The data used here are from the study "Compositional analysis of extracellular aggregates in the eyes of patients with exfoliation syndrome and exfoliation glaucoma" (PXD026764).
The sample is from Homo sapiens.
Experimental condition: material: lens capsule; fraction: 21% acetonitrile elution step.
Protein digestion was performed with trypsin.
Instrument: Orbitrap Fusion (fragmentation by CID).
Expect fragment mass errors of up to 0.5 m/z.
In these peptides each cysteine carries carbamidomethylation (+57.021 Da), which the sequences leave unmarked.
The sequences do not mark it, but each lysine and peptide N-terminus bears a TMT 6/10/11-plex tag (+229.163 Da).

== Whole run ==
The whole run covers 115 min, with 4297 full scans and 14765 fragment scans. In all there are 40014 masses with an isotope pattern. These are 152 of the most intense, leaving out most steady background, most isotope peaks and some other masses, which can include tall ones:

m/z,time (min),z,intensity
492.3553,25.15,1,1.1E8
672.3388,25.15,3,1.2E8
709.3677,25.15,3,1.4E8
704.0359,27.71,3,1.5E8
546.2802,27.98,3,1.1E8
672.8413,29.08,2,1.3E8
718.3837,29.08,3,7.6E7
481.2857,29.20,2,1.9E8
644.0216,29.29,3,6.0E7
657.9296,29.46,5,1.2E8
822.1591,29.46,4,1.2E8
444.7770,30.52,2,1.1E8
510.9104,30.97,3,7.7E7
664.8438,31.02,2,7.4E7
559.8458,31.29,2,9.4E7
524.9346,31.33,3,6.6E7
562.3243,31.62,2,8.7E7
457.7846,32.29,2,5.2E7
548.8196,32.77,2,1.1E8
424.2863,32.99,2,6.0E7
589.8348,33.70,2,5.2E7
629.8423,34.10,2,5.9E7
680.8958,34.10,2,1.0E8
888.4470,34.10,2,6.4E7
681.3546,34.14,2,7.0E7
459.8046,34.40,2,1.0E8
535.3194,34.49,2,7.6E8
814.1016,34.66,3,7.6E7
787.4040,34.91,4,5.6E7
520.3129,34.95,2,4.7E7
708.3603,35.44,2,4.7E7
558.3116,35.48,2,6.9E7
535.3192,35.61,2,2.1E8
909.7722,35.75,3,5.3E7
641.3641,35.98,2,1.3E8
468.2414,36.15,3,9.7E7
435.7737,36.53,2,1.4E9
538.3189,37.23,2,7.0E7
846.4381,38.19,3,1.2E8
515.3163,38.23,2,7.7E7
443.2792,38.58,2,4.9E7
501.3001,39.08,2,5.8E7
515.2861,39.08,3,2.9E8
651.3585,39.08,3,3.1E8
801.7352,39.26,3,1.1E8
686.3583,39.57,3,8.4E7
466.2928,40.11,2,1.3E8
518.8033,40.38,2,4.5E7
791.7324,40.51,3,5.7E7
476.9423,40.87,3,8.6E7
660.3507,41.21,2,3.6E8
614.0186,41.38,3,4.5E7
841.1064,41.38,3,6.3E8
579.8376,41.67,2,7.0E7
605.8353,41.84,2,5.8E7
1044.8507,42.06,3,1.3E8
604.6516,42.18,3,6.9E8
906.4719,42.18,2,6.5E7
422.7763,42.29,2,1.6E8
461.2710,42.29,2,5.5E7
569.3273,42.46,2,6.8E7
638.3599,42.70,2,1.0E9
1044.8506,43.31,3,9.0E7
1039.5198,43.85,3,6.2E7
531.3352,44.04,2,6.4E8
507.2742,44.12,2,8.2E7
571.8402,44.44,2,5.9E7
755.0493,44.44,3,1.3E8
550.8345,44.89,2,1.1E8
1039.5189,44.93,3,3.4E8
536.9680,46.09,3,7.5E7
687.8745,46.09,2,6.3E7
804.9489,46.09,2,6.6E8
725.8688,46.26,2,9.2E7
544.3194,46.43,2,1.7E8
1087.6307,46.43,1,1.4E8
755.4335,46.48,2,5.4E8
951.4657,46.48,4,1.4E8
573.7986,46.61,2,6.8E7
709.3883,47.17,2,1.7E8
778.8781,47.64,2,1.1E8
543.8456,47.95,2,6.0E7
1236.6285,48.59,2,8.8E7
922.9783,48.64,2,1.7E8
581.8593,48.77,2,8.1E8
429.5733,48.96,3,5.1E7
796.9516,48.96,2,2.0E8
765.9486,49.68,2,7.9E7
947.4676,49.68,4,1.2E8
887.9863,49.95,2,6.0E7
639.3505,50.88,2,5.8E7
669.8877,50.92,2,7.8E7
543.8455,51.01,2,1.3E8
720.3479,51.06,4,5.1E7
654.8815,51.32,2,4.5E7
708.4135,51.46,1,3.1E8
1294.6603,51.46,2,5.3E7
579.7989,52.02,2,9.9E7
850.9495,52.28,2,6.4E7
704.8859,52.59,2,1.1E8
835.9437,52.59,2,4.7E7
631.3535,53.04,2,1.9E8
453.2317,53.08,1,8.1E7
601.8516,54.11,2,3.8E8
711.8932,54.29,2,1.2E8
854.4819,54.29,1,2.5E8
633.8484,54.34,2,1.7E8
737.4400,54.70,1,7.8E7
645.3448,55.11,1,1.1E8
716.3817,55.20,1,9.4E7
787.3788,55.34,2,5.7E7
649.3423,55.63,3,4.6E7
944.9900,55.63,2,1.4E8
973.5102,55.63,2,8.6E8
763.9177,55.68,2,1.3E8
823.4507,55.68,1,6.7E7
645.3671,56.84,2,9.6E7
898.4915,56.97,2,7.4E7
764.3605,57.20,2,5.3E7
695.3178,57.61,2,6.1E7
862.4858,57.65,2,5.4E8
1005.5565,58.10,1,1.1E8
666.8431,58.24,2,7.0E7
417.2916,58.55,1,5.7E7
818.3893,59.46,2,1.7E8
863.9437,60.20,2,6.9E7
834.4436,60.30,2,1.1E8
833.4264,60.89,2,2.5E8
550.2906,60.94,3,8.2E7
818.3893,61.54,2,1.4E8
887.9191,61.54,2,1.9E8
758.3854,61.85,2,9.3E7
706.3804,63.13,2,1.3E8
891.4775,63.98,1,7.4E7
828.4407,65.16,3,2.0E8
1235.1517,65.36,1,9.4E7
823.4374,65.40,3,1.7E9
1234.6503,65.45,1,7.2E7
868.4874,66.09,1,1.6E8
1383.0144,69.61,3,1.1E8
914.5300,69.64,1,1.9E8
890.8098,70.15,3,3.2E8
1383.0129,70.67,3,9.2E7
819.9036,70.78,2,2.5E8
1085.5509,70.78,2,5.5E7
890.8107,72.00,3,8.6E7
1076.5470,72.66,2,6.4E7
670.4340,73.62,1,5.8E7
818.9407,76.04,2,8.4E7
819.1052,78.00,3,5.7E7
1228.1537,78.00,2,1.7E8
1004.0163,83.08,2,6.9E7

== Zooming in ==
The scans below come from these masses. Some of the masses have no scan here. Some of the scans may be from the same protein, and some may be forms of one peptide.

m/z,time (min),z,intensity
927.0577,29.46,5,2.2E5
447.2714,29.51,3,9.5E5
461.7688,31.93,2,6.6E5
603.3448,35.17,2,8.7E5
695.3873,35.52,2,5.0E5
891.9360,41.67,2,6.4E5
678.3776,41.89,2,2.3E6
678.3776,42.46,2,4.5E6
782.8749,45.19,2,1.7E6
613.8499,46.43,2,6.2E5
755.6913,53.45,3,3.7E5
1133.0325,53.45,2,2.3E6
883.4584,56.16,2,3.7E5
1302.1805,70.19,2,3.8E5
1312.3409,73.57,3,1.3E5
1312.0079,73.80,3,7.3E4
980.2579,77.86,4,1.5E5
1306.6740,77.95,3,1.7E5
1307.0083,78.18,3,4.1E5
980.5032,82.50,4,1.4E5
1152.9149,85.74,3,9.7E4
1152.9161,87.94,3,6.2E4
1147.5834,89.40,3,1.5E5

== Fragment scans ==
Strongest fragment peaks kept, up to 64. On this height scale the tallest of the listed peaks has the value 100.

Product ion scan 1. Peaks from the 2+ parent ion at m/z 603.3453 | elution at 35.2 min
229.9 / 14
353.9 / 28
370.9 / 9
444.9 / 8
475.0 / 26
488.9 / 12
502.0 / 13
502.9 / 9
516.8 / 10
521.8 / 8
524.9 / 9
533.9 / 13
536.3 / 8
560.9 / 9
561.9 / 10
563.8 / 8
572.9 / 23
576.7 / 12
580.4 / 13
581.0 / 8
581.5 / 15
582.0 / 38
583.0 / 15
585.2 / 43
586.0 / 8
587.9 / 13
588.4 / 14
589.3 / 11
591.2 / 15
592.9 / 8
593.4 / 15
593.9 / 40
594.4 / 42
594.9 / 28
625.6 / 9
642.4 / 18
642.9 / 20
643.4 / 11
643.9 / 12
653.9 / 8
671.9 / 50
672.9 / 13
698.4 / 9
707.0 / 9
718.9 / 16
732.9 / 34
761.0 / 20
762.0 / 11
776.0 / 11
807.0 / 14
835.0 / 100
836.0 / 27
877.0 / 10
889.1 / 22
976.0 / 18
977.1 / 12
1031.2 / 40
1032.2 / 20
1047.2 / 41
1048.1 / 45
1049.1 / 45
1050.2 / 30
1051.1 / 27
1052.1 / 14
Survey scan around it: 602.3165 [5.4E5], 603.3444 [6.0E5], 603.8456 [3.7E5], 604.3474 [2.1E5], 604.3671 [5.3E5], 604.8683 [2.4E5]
Interpretation: SQGVAYPVR, probability 0.90
Protein: Basement membrane-specific heparan sulfate proteoglycan core protein (HSPG2, P98160)
Fragment ions: 353.9 is y3-NH3 | 370.9 is y3 | 444.9 is b2 | 502.0 is b3 | 533.9 is y4 | 587.9 is y5-NH3 | 593.9 is precursor-H2O++ | 653.9 is b5-H2O | 671.9 is b5 | 672.9 is b5 iso1 | 761.0 is y7 | 762.0 is y7 iso1 | 835.0 is b6 | 836.0 is b6 iso1 | 889.1 is y8 | 1031.2 is b8 | 1032.2 is b8 iso1

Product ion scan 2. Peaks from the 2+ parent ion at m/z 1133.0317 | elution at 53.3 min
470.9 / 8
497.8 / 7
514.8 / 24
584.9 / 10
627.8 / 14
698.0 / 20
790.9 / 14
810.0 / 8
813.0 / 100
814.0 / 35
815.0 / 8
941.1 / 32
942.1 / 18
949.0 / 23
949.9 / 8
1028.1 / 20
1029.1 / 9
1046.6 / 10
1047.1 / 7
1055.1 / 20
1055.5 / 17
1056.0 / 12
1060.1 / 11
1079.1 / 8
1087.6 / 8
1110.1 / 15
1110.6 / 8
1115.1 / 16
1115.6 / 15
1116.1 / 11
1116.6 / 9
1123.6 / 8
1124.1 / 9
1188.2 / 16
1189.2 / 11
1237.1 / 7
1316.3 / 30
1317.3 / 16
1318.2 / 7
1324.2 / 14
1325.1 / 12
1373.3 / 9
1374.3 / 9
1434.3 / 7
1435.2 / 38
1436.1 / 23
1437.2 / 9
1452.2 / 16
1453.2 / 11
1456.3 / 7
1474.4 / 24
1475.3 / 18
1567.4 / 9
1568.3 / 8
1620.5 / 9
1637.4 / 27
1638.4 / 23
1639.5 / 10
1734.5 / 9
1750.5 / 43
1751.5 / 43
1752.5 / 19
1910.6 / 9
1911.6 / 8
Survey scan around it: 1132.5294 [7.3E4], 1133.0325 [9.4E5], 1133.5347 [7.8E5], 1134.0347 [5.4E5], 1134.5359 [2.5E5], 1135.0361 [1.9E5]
Interpretation: IQNLDQSCQGTYICQAH, probability 0.99
Protein: Basement membrane-specific heparan sulfate proteoglycan core protein (HSPG2, P98160)
Fragment ions: 470.9 is b2 | 497.8 is y4-NH3 | 514.8 is y4 | 584.9 is b3 | 627.8 is y5 | 698.0 is b4 | 790.9 is y6 | 813.0 is b5 | 814.0 is b5 iso1 | 941.1 is b6 | 942.1 is b6 iso1 | 949.0 is y8 | 949.9 is y8 iso1 | 1028.1 is b7 | 1029.1 is b7 iso1 | 1060.1 is y9-NH3 | 1123.6 is precursor-H2O++ | 1188.2 is b8 | 1189.2 is b8 iso1 | 1237.1 is y10 | 1316.3 is b9 | 1317.3 is b9 iso1 | 1324.2 is y11 | 1325.1 is y11 iso1 | 1373.3 is b10 | 1374.3 is b10 iso1 | 1434.3 is y12-H2O | 1435.2 is y12-NH3 | 1436.1 is y12-NH3 iso1 | 1452.2 is y12 | 1453.2 is y12 iso1 | 1456.3 is b11-H2O | 1474.4 is b11 | 1475.3 is b11 iso1 | 1567.4 is y13 | 1568.3 is y13 iso1 | 1620.5 is b12-NH3 | 1637.4 is b12 | 1638.4 is b12 iso1 | 1750.5 is b13 | 1751.5 is b13 iso1 | 1910.6 is b14 | 1911.6 is b14 iso1

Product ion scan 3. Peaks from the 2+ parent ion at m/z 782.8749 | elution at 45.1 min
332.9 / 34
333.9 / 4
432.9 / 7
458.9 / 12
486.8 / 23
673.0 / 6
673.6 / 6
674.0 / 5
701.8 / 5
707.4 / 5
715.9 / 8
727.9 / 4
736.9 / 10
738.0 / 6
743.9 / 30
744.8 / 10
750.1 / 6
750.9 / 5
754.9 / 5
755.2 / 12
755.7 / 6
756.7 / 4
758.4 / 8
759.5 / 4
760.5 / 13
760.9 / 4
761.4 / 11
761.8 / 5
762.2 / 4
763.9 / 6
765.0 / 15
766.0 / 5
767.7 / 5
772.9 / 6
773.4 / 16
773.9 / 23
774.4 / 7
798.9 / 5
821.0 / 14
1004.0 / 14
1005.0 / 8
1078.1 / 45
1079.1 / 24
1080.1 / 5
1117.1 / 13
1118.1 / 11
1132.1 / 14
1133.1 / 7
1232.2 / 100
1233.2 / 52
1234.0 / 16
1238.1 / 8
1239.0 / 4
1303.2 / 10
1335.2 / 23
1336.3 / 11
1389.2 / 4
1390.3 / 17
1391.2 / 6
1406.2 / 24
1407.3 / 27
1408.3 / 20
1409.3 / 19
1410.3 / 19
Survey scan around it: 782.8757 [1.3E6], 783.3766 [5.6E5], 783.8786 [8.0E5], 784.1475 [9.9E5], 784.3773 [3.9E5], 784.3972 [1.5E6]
Interpretation: PCPCPYIDASR, probability 0.99
Protein: Basement membrane-specific heparan sulfate proteoglycan core protein (HSPG2, P98160)
Fragment ions: 332.9 is y3 | 458.9 is a2 | 486.8 is b2 | 715.9 is a4 | 743.9 is b4 | 744.8 is b4 iso1 | 773.4 is precursor-H2O++ | 821.0 is y7 | 1004.0 is b6 | 1005.0 is b6 iso1 | 1078.1 is y9 | 1079.1 is y9 iso1 | 1117.1 is b7 | 1232.2 is b8 | 1233.2 is b8 iso1 | 1238.1 is y10 | 1239.0 is y10 iso1 | 1303.2 is b9 | 1390.3 is b10 | 1391.2 is b10 iso1

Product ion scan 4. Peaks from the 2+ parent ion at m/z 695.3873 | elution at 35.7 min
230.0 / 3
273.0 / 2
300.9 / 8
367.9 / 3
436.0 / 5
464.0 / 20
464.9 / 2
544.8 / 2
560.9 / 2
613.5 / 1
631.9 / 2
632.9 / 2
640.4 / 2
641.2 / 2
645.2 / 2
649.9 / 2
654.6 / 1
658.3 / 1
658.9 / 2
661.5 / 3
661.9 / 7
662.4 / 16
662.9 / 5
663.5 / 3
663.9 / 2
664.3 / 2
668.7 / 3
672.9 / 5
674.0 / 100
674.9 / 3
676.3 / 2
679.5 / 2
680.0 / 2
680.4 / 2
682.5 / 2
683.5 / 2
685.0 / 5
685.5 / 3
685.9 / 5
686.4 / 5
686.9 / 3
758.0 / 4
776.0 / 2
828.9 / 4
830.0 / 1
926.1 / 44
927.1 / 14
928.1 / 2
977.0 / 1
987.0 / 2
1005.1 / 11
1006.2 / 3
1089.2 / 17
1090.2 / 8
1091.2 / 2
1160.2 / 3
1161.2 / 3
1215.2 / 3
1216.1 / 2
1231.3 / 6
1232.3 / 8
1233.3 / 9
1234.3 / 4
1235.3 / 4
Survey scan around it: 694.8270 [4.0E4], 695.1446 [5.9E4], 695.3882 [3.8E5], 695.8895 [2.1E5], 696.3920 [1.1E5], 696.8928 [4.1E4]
Interpretation: AYPAGSTQPIR, probability 0.95
Protein: Basement membrane-specific heparan sulfate proteoglycan core protein (HSPG2, P98160)
Fragment ions: 300.9 is b1 | 367.9 is y3-NH3 | 436.0 is a2 | 464.0 is b2 | 464.9 is b2 iso1 | 631.9 is b4 | 926.1 is y9 | 927.1 is y9 iso1 | 1005.1 is b8 | 1006.2 is b8 iso1 | 1089.2 is y10 | 1090.2 is y10 iso1 | 1215.2 is b10 | 1216.1 is b10 iso1

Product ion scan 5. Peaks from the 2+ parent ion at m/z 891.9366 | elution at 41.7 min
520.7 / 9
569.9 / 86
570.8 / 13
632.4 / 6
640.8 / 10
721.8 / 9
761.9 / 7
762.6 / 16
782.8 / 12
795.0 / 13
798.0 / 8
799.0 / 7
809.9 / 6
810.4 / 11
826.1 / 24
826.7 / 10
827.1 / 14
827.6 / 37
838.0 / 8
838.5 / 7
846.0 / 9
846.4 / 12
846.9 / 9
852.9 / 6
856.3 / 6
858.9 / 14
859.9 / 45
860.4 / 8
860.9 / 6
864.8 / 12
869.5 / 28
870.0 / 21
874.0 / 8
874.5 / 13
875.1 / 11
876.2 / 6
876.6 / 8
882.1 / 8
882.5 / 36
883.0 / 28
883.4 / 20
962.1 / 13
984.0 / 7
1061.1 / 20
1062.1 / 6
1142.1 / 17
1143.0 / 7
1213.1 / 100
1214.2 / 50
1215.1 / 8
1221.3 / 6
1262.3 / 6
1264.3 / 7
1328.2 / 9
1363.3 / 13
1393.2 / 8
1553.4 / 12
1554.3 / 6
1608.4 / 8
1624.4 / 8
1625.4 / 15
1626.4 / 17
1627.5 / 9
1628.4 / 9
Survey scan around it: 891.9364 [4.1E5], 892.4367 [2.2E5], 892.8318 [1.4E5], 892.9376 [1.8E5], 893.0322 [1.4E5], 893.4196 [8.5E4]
Interpretation: PQDAGTYVCTATNR, probability 0.98
Protein: Basement membrane-specific heparan sulfate proteoglycan core protein (HSPG2, P98160)
Fragment ions: 569.9 is b3 | 570.8 is b3 iso1 | 721.8 is y6 | 882.5 is precursor-H2O++ | 962.1 is b7 | 984.0 is y8 | 1061.1 is b8 | 1062.1 is b8 iso1 | 1142.1 is y10 | 1143.0 is y10 iso1 | 1213.1 is y11 | 1214.2 is y11 iso1 | 1221.3 is b9 | 1328.2 is y12 | 1393.2 is b11 | 1608.4 is b13

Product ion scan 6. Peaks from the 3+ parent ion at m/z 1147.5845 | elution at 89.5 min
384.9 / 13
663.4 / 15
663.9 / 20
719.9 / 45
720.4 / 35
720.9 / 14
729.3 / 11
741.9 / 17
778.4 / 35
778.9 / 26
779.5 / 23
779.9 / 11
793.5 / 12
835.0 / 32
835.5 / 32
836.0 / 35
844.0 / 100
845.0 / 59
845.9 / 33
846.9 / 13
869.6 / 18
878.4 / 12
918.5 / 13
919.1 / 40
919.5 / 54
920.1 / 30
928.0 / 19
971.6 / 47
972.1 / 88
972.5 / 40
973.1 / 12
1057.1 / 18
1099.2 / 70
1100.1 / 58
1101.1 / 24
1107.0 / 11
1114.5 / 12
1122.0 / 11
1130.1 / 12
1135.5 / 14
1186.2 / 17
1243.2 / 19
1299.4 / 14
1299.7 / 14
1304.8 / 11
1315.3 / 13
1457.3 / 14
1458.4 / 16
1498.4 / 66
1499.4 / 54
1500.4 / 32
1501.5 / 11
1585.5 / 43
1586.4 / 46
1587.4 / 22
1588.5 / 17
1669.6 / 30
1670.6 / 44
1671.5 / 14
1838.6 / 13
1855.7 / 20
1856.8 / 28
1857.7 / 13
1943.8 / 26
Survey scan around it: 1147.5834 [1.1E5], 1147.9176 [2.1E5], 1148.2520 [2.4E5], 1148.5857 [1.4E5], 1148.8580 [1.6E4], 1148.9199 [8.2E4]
Interpretation: AN(deam)N(deam)NIDALEASIVISVSPSAGSPSAPGSSMPIR, probability 0.20 / AN(deam)NN(deam)IDALEASIVISVSPSAGSPSAPGSSMPIR, probability 0.20 / ANN(deam)N(deam)IDALEASIVISVSPSAGSPSAPGSSMPIR, probability 0.20
The peaks do not settle the modification site.
Protein: Basement membrane-specific heparan sulfate proteoglycan core protein (HSPG2, P98160), if the peptide is right
Fragment ions for the leading candidate: 384.9 is y3 | 793.5 is y17++ | 844.0 is y8 | 845.0 is y8 iso1 | 919.5 is b16-H2O++ | 972.1 is b17++ | 1057.1 is b8 | 1099.2 is y11 | 1100.1 is y11 iso1 | 1186.2 is y12 or b9 | 1243.2 is y13 | 1299.4 is b25++ | 1457.3 is b12 | 1458.4 is b12 iso1 | 1498.4 is y16 | 1499.4 is y16 iso1 | 1585.5 is y17 | 1586.4 is y17 iso1 | 1669.6 is b14 | 1855.7 is b16 | 1856.8 is b16 iso1

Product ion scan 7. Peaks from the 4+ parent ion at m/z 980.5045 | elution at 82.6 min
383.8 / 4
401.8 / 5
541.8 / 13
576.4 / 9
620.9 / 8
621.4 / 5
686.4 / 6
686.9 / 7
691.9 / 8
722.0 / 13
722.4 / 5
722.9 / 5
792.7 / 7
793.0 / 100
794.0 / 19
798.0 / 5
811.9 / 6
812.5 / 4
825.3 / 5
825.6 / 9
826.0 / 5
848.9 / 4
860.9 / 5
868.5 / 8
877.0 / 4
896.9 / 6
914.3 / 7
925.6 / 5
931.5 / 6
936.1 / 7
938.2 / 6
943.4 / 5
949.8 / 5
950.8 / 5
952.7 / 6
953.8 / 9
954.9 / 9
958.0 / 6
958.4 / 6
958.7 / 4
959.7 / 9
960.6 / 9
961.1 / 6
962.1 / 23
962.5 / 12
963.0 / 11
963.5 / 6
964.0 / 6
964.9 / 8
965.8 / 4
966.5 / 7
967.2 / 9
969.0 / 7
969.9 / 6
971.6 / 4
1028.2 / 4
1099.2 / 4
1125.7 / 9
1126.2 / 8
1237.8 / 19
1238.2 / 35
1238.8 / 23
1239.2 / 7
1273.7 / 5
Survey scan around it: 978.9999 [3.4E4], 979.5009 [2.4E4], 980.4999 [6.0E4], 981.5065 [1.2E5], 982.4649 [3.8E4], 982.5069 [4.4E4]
Interpretation: Q(deam)VEVIVDTGAMAPGAPQVQAEEAELTVEAGHTATLR, probability 0.25 / QVEVIVDTGAMAPGAPQ(deam)VQAEEAELTVEAGHTATLR, probability 0.10 / QVEVIVDTGAMAPGAPQVQ(deam)AEEAELTVEAGHTATLR, probability 0.10
The peaks do not settle the modification site.
Protein: Basement membrane-specific heparan sulfate proteoglycan core protein (HSPG2, P98160), if the peptide is right
Fragment ions for the leading candidate: 686.4 is b4 | 1125.7 is y21++ | 1238.2 is y24++ | 1273.7 is y25++

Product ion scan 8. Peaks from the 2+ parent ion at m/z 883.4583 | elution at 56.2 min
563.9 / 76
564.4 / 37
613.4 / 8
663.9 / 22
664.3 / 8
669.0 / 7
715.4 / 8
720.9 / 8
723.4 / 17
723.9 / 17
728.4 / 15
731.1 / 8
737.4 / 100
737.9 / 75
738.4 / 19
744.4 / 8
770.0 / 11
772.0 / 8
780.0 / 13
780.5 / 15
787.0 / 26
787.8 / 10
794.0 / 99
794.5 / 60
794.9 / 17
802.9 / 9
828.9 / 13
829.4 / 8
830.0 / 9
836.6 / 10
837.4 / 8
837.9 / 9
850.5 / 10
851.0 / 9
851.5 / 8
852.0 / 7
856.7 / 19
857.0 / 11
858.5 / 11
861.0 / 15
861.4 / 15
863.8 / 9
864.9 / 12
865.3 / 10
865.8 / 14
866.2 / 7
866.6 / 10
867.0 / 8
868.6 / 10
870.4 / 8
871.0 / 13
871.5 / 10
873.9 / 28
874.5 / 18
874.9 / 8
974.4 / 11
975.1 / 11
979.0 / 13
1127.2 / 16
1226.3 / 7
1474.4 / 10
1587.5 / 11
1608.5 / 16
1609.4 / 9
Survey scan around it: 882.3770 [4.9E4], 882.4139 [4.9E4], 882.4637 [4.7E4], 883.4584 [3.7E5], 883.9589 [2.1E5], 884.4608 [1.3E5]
Interpretation: SQSVRPGADVTFIC, probability 0.40
Protein: Basement membrane-specific heparan sulfate proteoglycan core protein (HSPG2, P98160), if the peptide is right
Fragment ions: 563.9 is b9++ | 737.4 is b12++ | 770.0 is b5-NH3 | 787.0 is b5 | 794.0 is b13++ | 979.0 is y9 | 1127.2 is b9 | 1226.3 is b10 | 1474.4 is b12 | 1587.5 is b13

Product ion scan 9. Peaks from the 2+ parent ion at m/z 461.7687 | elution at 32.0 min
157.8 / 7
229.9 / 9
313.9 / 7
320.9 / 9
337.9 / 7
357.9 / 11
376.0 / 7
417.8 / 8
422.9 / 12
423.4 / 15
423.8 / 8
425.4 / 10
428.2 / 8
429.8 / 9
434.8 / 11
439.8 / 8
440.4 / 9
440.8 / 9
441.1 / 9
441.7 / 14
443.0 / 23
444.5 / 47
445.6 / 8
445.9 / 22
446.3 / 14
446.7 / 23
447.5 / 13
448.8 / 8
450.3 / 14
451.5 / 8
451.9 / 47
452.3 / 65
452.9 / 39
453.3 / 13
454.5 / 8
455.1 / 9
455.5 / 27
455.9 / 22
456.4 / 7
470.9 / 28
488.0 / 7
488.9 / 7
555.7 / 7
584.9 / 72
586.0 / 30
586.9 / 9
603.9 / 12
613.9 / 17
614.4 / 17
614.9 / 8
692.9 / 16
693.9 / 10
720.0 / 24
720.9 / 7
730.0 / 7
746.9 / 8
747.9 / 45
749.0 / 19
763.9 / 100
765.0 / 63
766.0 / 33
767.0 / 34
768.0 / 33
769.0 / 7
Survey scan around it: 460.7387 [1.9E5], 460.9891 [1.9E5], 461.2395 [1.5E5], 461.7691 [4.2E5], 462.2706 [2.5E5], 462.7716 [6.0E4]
Interpretation: LGAGGYR, probability 0.70
Protein: Basement membrane-specific heparan sulfate proteoglycan core protein (HSPG2, P98160), if the peptide is right
Fragment ions: 157.8 is y1-NH3 | 337.9 is y2 | 443.0 is a3 | 451.9 is y4 | 452.3 is precursor-H2O++ | 470.9 is b3 | 584.9 is b5 | 586.0 is b5 iso1 | 730.0 is b6-H2O | 747.9 is b6 | 749.0 is b6 iso1

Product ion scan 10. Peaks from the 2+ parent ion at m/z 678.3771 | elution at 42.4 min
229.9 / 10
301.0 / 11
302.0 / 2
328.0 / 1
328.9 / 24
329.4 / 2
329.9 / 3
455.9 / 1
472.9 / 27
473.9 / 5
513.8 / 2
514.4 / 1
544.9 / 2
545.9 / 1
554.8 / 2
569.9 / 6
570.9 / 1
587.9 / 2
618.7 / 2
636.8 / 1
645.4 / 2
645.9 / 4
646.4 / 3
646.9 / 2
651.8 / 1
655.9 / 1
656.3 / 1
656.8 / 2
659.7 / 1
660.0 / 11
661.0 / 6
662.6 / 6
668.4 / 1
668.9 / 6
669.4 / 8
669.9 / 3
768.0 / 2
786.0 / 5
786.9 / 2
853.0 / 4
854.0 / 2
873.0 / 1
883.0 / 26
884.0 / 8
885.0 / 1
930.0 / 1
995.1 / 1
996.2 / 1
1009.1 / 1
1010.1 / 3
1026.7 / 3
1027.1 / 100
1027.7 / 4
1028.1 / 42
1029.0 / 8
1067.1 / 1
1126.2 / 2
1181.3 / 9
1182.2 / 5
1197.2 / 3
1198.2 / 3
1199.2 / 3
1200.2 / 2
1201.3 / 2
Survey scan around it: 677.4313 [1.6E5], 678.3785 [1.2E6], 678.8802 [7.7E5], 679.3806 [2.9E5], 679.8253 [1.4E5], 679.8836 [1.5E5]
Interpretation: VPGSPTN(deam)LANR, probability 0.95
Protein: Basement membrane-specific heparan sulfate proteoglycan core protein (HSPG2, P98160)
Fragment ions: 301.0 is a1 | 328.9 is b1 | 472.9 is y4 | 473.9 is y4 iso1 | 587.9 is y5 | 786.0 is y7 | 786.9 is y7 iso1 | 883.0 is b7 | 884.0 is b7 iso1 | 1010.1 is y10-NH3 | 1027.1 is y10 | 1181.3 is b10 | 1182.2 is b10 iso1

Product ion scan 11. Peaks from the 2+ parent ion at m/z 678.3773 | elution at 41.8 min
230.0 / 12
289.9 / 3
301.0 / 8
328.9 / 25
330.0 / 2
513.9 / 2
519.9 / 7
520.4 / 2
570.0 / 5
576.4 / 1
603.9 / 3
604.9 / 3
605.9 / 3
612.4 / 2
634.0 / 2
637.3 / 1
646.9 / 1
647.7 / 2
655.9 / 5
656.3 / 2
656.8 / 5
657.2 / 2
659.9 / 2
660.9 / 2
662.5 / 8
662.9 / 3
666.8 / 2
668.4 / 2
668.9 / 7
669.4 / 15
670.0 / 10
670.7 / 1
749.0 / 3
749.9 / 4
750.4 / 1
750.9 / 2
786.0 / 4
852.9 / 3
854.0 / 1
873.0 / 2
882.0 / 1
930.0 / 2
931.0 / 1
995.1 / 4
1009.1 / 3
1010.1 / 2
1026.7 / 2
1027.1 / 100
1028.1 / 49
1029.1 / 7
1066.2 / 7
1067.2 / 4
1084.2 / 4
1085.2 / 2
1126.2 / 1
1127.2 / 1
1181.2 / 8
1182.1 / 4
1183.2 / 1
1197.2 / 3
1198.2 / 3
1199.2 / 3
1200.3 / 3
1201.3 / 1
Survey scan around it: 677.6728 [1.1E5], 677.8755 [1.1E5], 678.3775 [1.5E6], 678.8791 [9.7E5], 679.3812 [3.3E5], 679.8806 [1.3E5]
The same precursor as scan 10. A modification may sit on another residue here, which would move the fragments between the two sites. Shared peaks include scan 10's b1, b10, y7 and y10.
Interpretation: VPGSPTNLAN(deam)R, probability 0.95
Protein: Basement membrane-specific heparan sulfate proteoglycan core protein (HSPG2, P98160)
Fragment ions: 289.9 is y2 | 301.0 is a1 | 328.9 is b1 | 570.0 is b4 | 670.0 is precursor-NH3++ | 786.0 is y7 | 873.0 is y8 | 995.1 is b8 | 1009.1 is y10-H2O | 1027.1 is y10 | 1028.1 is y10 iso1 | 1066.2 is b9 | 1067.2 is b9 iso1 | 1181.2 is b10 | 1182.1 is b10 iso1

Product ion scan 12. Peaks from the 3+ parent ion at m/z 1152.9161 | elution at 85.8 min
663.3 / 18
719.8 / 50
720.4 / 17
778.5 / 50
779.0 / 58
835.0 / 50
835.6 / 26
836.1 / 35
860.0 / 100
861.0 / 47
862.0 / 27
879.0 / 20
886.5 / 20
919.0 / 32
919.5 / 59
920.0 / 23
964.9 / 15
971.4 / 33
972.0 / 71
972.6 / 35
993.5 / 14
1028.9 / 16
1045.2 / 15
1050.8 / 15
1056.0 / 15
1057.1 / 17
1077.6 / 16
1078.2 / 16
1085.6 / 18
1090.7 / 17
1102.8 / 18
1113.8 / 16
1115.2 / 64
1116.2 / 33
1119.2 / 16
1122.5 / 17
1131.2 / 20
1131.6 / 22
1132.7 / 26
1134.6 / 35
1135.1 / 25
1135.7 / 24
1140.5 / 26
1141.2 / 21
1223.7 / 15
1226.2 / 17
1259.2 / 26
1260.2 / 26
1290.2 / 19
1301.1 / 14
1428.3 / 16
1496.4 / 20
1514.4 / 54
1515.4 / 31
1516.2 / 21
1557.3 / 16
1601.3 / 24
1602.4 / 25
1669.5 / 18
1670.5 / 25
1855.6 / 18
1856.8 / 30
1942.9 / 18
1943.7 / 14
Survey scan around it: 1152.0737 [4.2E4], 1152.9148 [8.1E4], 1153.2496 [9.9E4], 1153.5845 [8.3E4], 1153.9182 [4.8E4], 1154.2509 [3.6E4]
Interpretation: AN(deam)N(deam)NIDALEASIVISVSPSAGSPSAP(ox)GSSMPIR, probability 0.65 / AN(deam)NN(deam)IDALEASIVISVSPSAGSPSAPGSSM(ox)PIR, probability 0.05 / AN(deam)N(deam)NIDALEASIVISVSPSAGSPSAPGSSM(ox)PIR, probability 0.05 / ANN(deam)N(deam)IDALEASIVISVSPSAGSPSAPGSSM(ox)PIR, probability 0.05
The peaks do not settle the modification site.
Protein: Basement membrane-specific heparan sulfate proteoglycan core protein (HSPG2, P98160)
Fragment ions for the leading candidate: 860.0 is y8 | 861.0 is y8 iso1 | 972.0 is b17++ | 1057.1 is b8 or y22++ | 1115.2 is y11 | 1116.2 is y11 iso1 | 1259.2 is y13 | 1514.4 is y16 | 1515.4 is y16 iso1 | 1601.3 is y17 | 1602.4 is y17 iso1 | 1669.5 is b14 | 1855.6 is b16 | 1942.9 is b17 | 1943.7 is b17 iso1

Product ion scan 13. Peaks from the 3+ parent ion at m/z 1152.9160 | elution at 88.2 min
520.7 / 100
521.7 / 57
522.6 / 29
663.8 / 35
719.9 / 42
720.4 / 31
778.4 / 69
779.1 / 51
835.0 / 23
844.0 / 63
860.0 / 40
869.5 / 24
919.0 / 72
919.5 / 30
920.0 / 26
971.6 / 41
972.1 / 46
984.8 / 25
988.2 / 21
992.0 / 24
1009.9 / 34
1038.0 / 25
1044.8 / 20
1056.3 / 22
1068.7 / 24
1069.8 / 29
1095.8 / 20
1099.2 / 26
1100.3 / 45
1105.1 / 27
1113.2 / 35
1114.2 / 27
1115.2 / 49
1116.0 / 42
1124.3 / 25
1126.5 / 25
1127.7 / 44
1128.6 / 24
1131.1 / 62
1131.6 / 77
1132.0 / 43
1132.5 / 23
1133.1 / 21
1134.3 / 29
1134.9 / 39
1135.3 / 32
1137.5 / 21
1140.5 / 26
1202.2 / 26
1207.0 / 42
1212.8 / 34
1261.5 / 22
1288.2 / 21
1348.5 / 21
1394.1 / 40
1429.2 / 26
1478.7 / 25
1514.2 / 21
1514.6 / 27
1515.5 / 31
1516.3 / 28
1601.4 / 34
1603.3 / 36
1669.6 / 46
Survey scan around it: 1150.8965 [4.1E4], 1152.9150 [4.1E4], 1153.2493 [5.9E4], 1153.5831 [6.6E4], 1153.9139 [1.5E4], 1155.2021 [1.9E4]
Interpretation: AN(deam)N(deam)NIDALEASIVISVSPSAGSPSAP(ox)GSSMPIR, probability 0.30
Protein: Basement membrane-specific heparan sulfate proteoglycan core protein (HSPG2, P98160), if the peptide is right
Fragment ions: 860.0 is y8 | 972.1 is b17++ | 1099.2 is b20++ | 1100.3 is y23++ | 1115.2 is y11 | 1116.0 is y11 iso1 | 1127.7 is b21++ | 1202.2 is y12 | 1514.6 is y16 | 1515.5 is y16 iso1 | 1601.4 is y17 | 1669.6 is b14

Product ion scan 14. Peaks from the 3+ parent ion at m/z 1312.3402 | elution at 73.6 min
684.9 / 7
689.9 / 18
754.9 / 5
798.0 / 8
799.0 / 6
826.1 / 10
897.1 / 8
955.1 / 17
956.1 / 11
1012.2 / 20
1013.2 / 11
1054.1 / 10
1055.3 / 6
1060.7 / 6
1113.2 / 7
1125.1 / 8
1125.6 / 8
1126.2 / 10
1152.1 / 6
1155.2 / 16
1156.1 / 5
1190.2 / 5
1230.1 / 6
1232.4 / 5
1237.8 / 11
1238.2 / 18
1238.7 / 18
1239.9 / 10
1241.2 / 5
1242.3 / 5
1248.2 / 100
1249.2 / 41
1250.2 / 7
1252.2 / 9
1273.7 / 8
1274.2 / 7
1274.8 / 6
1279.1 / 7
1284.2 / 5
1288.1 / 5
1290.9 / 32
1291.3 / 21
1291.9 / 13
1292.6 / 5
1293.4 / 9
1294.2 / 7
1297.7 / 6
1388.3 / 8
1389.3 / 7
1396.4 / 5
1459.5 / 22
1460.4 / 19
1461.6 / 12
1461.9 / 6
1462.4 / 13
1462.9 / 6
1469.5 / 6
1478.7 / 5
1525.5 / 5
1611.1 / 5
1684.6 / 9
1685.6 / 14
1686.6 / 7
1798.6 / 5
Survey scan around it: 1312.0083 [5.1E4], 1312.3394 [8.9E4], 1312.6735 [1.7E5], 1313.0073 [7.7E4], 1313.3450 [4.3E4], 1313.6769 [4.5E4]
Interpretation: QVEVIVDTGAM(ox)APGAPQVQAEEAELTVEAGHTATLR isolated at M+1, probability 0.75
Protein: Basement membrane-specific heparan sulfate proteoglycan core protein (HSPG2, P98160), if the peptide is right
Fragment ions: 684.9 is b4 | 754.9 is y7 | 798.0 is b5 | 826.1 is y8 | 897.1 is b6 | 955.1 is y9 | 956.1 is y9 iso1 | 1012.2 is b7 | 1013.2 is b7 iso1 | 1054.1 is y10 | 1055.3 is y10 iso1 | 1113.2 is b8 | 1125.6 is y21++ | 1155.2 is y11 | 1156.1 is y11 iso1 | 1238.2 is y24++ | 1388.3 is b11 | 1389.3 is b11 iso1 | 1459.5 is b12 | 1460.4 is b12 iso1 | 1684.6 is b15

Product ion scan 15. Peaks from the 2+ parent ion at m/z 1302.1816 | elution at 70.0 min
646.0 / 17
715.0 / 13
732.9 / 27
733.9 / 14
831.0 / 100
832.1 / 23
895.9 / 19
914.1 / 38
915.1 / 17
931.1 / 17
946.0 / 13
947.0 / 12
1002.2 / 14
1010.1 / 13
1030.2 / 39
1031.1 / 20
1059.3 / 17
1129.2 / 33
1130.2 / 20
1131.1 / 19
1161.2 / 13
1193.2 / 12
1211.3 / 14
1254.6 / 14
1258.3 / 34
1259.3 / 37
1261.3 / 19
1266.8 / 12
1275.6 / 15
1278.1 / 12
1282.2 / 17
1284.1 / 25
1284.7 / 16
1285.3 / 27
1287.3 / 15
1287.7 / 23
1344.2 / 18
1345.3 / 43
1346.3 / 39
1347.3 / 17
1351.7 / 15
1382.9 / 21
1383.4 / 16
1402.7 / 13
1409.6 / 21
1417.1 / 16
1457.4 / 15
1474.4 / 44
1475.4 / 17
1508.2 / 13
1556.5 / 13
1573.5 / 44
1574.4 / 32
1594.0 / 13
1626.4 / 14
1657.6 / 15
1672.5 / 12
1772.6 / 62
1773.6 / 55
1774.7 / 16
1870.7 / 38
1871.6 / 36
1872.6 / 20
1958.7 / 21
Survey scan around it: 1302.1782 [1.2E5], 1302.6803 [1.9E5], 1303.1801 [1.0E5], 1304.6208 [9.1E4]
Interpretation: IESSSPTVVEGQTLDLNCVVAR, probability 0.99
Protein: Basement membrane-specific heparan sulfate proteoglycan core protein (HSPG2, P98160)
Fragment ions: 646.0 is b4 | 715.0 is b5-H2O | 732.9 is b5 | 733.9 is b5 iso1 | 831.0 is y7 | 832.1 is y7 iso1 | 931.1 is b7 | 946.0 is y8 | 1002.2 is a8 | 1030.2 is b8 | 1031.1 is b8 iso1 | 1059.3 is y9 | 1129.2 is b9 | 1130.2 is b9 iso1 | 1258.3 is b10 | 1345.3 is y12 | 1346.3 is y12 iso1 | 1457.4 is y13-NH3 | 1474.4 is y13 | 1475.4 is y13 iso1 | 1556.5 is y14-NH3 | 1573.5 is y14 | 1574.4 is y14 iso1 | 1657.6 is b14 | 1672.5 is y15 | 1772.6 is b15 | 1773.6 is y16 | 1774.7 is y16 iso1 | 1870.7 is y17 | 1871.6 is y17 iso1

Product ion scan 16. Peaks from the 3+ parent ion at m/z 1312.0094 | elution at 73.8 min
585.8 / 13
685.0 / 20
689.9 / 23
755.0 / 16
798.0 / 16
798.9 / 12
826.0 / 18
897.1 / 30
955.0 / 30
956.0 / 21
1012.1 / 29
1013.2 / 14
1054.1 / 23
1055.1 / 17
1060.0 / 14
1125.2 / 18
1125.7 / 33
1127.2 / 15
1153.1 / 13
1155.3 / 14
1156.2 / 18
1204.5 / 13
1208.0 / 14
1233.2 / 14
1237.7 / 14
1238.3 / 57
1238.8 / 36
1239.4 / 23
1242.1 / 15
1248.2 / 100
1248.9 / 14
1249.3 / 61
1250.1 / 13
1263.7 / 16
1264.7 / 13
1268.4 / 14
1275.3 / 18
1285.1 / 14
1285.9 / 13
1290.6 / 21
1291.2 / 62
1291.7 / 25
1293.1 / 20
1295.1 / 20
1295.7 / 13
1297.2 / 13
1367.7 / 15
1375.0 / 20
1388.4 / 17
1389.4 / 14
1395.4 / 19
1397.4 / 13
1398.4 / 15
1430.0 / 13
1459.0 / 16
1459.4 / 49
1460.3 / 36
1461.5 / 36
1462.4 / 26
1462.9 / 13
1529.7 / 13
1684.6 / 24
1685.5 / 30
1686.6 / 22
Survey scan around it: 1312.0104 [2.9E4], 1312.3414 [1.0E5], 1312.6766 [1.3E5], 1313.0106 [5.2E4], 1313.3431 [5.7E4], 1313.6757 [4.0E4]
Interpretation: QVEVIVDTGAM(ox)APGAPQVQAEEAELTVEAGHTATLR, probability 0.90
Protein: Basement membrane-specific heparan sulfate proteoglycan core protein (HSPG2, P98160)
Fragment ions: 685.0 is b4 | 755.0 is y7 | 798.0 is b5 | 826.0 is y8 | 897.1 is b6 | 955.0 is y9 | 956.0 is y9 iso1 | 1012.1 is b7 | 1013.2 is b7 iso1 | 1054.1 is y10 | 1055.1 is y10 iso1 | 1125.7 is y21++ | 1155.3 is y11 | 1233.2 is b22++ | 1238.3 is y24++ | 1268.4 is y12 | 1388.4 is b11 | 1389.4 is b11 iso1 | 1397.4 is y13 | 1459.4 is b12 | 1460.3 is b12 iso1 | 1461.5 is y29++ | 1684.6 is b15 | 1685.5 is b15 iso1

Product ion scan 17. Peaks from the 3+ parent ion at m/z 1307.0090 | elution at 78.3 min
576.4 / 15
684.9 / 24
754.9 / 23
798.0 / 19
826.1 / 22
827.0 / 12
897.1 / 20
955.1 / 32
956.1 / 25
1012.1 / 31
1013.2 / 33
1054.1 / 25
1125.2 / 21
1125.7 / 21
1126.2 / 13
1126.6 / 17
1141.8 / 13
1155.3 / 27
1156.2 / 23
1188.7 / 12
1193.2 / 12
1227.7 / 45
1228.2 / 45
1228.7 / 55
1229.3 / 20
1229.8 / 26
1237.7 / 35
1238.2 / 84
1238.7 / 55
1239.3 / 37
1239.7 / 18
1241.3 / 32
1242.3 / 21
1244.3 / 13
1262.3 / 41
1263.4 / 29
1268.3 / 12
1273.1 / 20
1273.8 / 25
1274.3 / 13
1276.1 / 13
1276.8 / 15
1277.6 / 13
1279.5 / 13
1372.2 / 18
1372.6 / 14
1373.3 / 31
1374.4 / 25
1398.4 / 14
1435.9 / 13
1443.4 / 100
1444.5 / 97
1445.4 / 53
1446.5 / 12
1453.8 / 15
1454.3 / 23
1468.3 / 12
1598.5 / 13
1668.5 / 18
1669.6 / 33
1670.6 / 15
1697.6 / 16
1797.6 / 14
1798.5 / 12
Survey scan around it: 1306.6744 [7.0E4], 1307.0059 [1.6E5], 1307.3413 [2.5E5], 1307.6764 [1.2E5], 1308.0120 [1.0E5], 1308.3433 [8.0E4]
Interpretation: QVEVIVDTGAMAPGAPQVQAEEAELTVEAGHTATLR isolated at M+1, probability 0.80
Protein: Basement membrane-specific heparan sulfate proteoglycan core protein (HSPG2, P98160), if the peptide is right
Fragment ions: 684.9 is b4 | 754.9 is y7 | 798.0 is b5 | 826.1 is y8 | 827.0 is y8 iso1 | 897.1 is b6 | 955.1 is y9 | 956.1 is y9 iso1 | 1012.1 is b7 | 1013.2 is y19++ | 1054.1 is y10 | 1125.2 is y21++ | 1155.3 is y11 | 1156.2 is y11 iso1 | 1238.2 is y24++ | 1241.3 is b10 | 1242.3 is b10 iso1 | 1268.3 is y12 | 1273.8 is y25++ | 1443.4 is b12 | 1444.5 is b12 iso1 | 1453.8 is y29++ | 1468.3 is y14 | 1668.5 is b15 | 1797.6 is y17 | 1798.5 is y17 iso1

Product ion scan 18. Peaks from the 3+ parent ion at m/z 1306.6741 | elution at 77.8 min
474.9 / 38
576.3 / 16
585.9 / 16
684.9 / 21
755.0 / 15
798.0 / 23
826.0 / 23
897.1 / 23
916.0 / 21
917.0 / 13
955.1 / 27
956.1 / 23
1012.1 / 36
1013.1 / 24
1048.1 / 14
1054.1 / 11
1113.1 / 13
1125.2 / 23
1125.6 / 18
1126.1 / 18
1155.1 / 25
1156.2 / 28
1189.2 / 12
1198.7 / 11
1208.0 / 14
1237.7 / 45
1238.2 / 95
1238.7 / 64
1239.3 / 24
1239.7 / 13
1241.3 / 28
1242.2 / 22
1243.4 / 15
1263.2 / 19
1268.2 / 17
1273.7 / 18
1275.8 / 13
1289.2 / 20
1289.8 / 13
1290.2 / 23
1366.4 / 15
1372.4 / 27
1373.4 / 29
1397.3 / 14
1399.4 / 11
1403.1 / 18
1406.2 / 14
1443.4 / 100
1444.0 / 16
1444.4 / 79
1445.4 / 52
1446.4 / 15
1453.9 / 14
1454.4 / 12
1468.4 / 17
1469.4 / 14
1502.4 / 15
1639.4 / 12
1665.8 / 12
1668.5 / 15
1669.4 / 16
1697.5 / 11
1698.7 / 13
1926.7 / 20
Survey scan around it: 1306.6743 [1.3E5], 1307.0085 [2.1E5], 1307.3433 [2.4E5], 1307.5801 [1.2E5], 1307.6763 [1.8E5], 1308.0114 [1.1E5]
Against scan 16, the neutral mass is about 16.01 Da lighter. Recurring here: that scan's y8, y9, y10, y11, y12, y13, y21++ and y24++. Shifted by that mass, divided by the ion's charge: scan 16's b11 to 1372.4, b12 to 1443.4, b15 to 1668.5, y29++ to 1453.9.
Interpretation: QVEVIVDTGAMAPGAPQVQAEEAELTVEAGHTATLR, probability 0.99
Protein: Basement membrane-specific heparan sulfate proteoglycan core protein (HSPG2, P98160)
Fragment ions: 585.9 is b3 | 684.9 is b4 | 755.0 is y7 | 798.0 is b5 | 826.0 is y8 | 897.1 is b6 | 955.1 is y9 | 1012.1 is b7 | 1013.1 is b7 iso1 | 1054.1 is y10 | 1125.2 is y21++ | 1155.1 is y11 | 1189.2 is y23++ | 1238.2 is y24++ | 1241.3 is b10 | 1242.2 is b10 iso1 | 1268.2 is y12 | 1273.7 is y25++ | 1372.4 is b11 | 1397.3 is y13 | 1403.1 is y28++ | 1443.4 is b12 | 1453.9 is y29++ | 1468.4 is y14 | 1469.4 is y14 iso1 | 1668.5 is b15 | 1669.4 is b15 iso1

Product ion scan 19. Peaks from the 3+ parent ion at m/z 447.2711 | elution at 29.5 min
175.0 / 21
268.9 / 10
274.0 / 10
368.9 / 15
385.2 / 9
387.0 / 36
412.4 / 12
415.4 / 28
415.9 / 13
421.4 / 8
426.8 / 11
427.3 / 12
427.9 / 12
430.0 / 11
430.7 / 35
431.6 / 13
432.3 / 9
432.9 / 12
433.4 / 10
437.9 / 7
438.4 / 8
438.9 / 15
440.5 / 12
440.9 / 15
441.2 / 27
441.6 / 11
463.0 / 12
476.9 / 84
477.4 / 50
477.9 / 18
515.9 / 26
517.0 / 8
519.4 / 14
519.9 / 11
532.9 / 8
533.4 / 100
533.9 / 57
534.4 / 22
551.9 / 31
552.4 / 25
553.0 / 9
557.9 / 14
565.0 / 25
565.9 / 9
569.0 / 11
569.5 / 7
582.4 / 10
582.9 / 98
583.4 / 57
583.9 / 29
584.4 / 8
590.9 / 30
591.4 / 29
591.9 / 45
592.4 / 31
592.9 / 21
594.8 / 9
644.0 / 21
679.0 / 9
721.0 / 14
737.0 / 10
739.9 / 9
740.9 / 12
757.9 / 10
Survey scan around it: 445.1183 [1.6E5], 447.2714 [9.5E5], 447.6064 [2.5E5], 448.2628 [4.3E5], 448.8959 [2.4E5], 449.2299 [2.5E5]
Interpretation: RPVNQEIVR, probability 0.99
Protein: Basement membrane-specific heparan sulfate proteoglycan core protein (HSPG2, P98160)
Fragment ions: 175.0 is y1 | 274.0 is y2 | 387.0 is y3 | 412.4 is b5++ | 441.2 is precursor-H2O+++ | 476.9 is b6++ | 515.9 is y4 | 517.0 is y4 iso1 | 533.4 is b7++ | 582.9 is b8++ | 644.0 is y5

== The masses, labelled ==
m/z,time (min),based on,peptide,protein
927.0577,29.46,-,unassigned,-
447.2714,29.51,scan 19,RPVNQEIVR,HSPG2
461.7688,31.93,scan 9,LGAGGYR (uncertain),"HSPG2, if the peptide is right"
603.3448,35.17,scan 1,SQGVAYPVR,HSPG2
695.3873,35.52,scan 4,AYPAGSTQPIR,HSPG2
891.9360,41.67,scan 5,PQDAGTYVCTATNR,HSPG2
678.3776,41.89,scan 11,VPGSPTNLAN(deam)R,HSPG2
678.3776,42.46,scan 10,VPGSPTN(deam)LANR,HSPG2
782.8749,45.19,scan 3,PCPCPYIDASR,HSPG2
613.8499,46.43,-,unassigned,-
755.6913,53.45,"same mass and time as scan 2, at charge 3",IQNLDQSCQGTYICQAH,HSPG2
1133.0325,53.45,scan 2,IQNLDQSCQGTYICQAH,HSPG2
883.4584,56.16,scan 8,SQSVRPGADVTFIC (only a guess),"HSPG2, if the peptide is right"
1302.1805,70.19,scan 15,IESSSPTVVEGQTLDLNCVVAR,HSPG2
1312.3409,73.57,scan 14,QVEVIVDTGAM(ox)APGAPQVQAEEAELTVEAGHTATLR isolated at M+1 (uncertain),"HSPG2, if the peptide is right"
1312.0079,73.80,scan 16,QVEVIVDTGAM(ox)APGAPQVQAEEAELTVEAGHTATLR,HSPG2
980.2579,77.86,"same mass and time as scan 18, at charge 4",QVEVIVDTGAMAPGAPQVQAEEAELTVEAGHTATLR,HSPG2
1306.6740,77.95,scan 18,QVEVIVDTGAMAPGAPQVQAEEAELTVEAGHTATLR,HSPG2
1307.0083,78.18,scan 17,QVEVIVDTGAMAPGAPQVQAEEAELTVEAGHTATLR isolated at M+1 (uncertain),"HSPG2, if the peptide is right"
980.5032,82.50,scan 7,Q(deam)VEVIVDTGAMAPGAPQVQAEEAELTVEAGHTATLR (only a guess),"HSPG2, if the peptide is right"
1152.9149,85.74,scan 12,AN(deam)N(deam)NIDALEASIVISVSPSAGSPSAP(ox)GSSMPIR (site uncertain),HSPG2
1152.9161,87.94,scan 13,AN(deam)N(deam)NIDALEASIVISVSPSAGSPSAP(ox)GSSMPIR (only a guess),"HSPG2, if the peptide is right"
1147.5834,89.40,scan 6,AN(deam)N(deam)NIDALEASIVISVSPSAGSPSAPGSSMPIR (only a guess),"HSPG2, if the peptide is right"

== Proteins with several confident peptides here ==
- Scans 1, 2, 3, 4, 5, 10, 11, 12, 15, 16, 18 and 19: 10 peptides of Basement membrane-specific heparan sulfate proteoglycan core protein (HSPG2, P98160). These scans cover residues 813-823, 870-878, 2334-2344, 2529-2537, 2634-2655, 2698-2730, 3197-3232, 3453-3469, 3633-3646 and 3709-3719 of its 4391 residues. Scans 6, 7, 8, 9, 13, 14 and 17 may belong here too.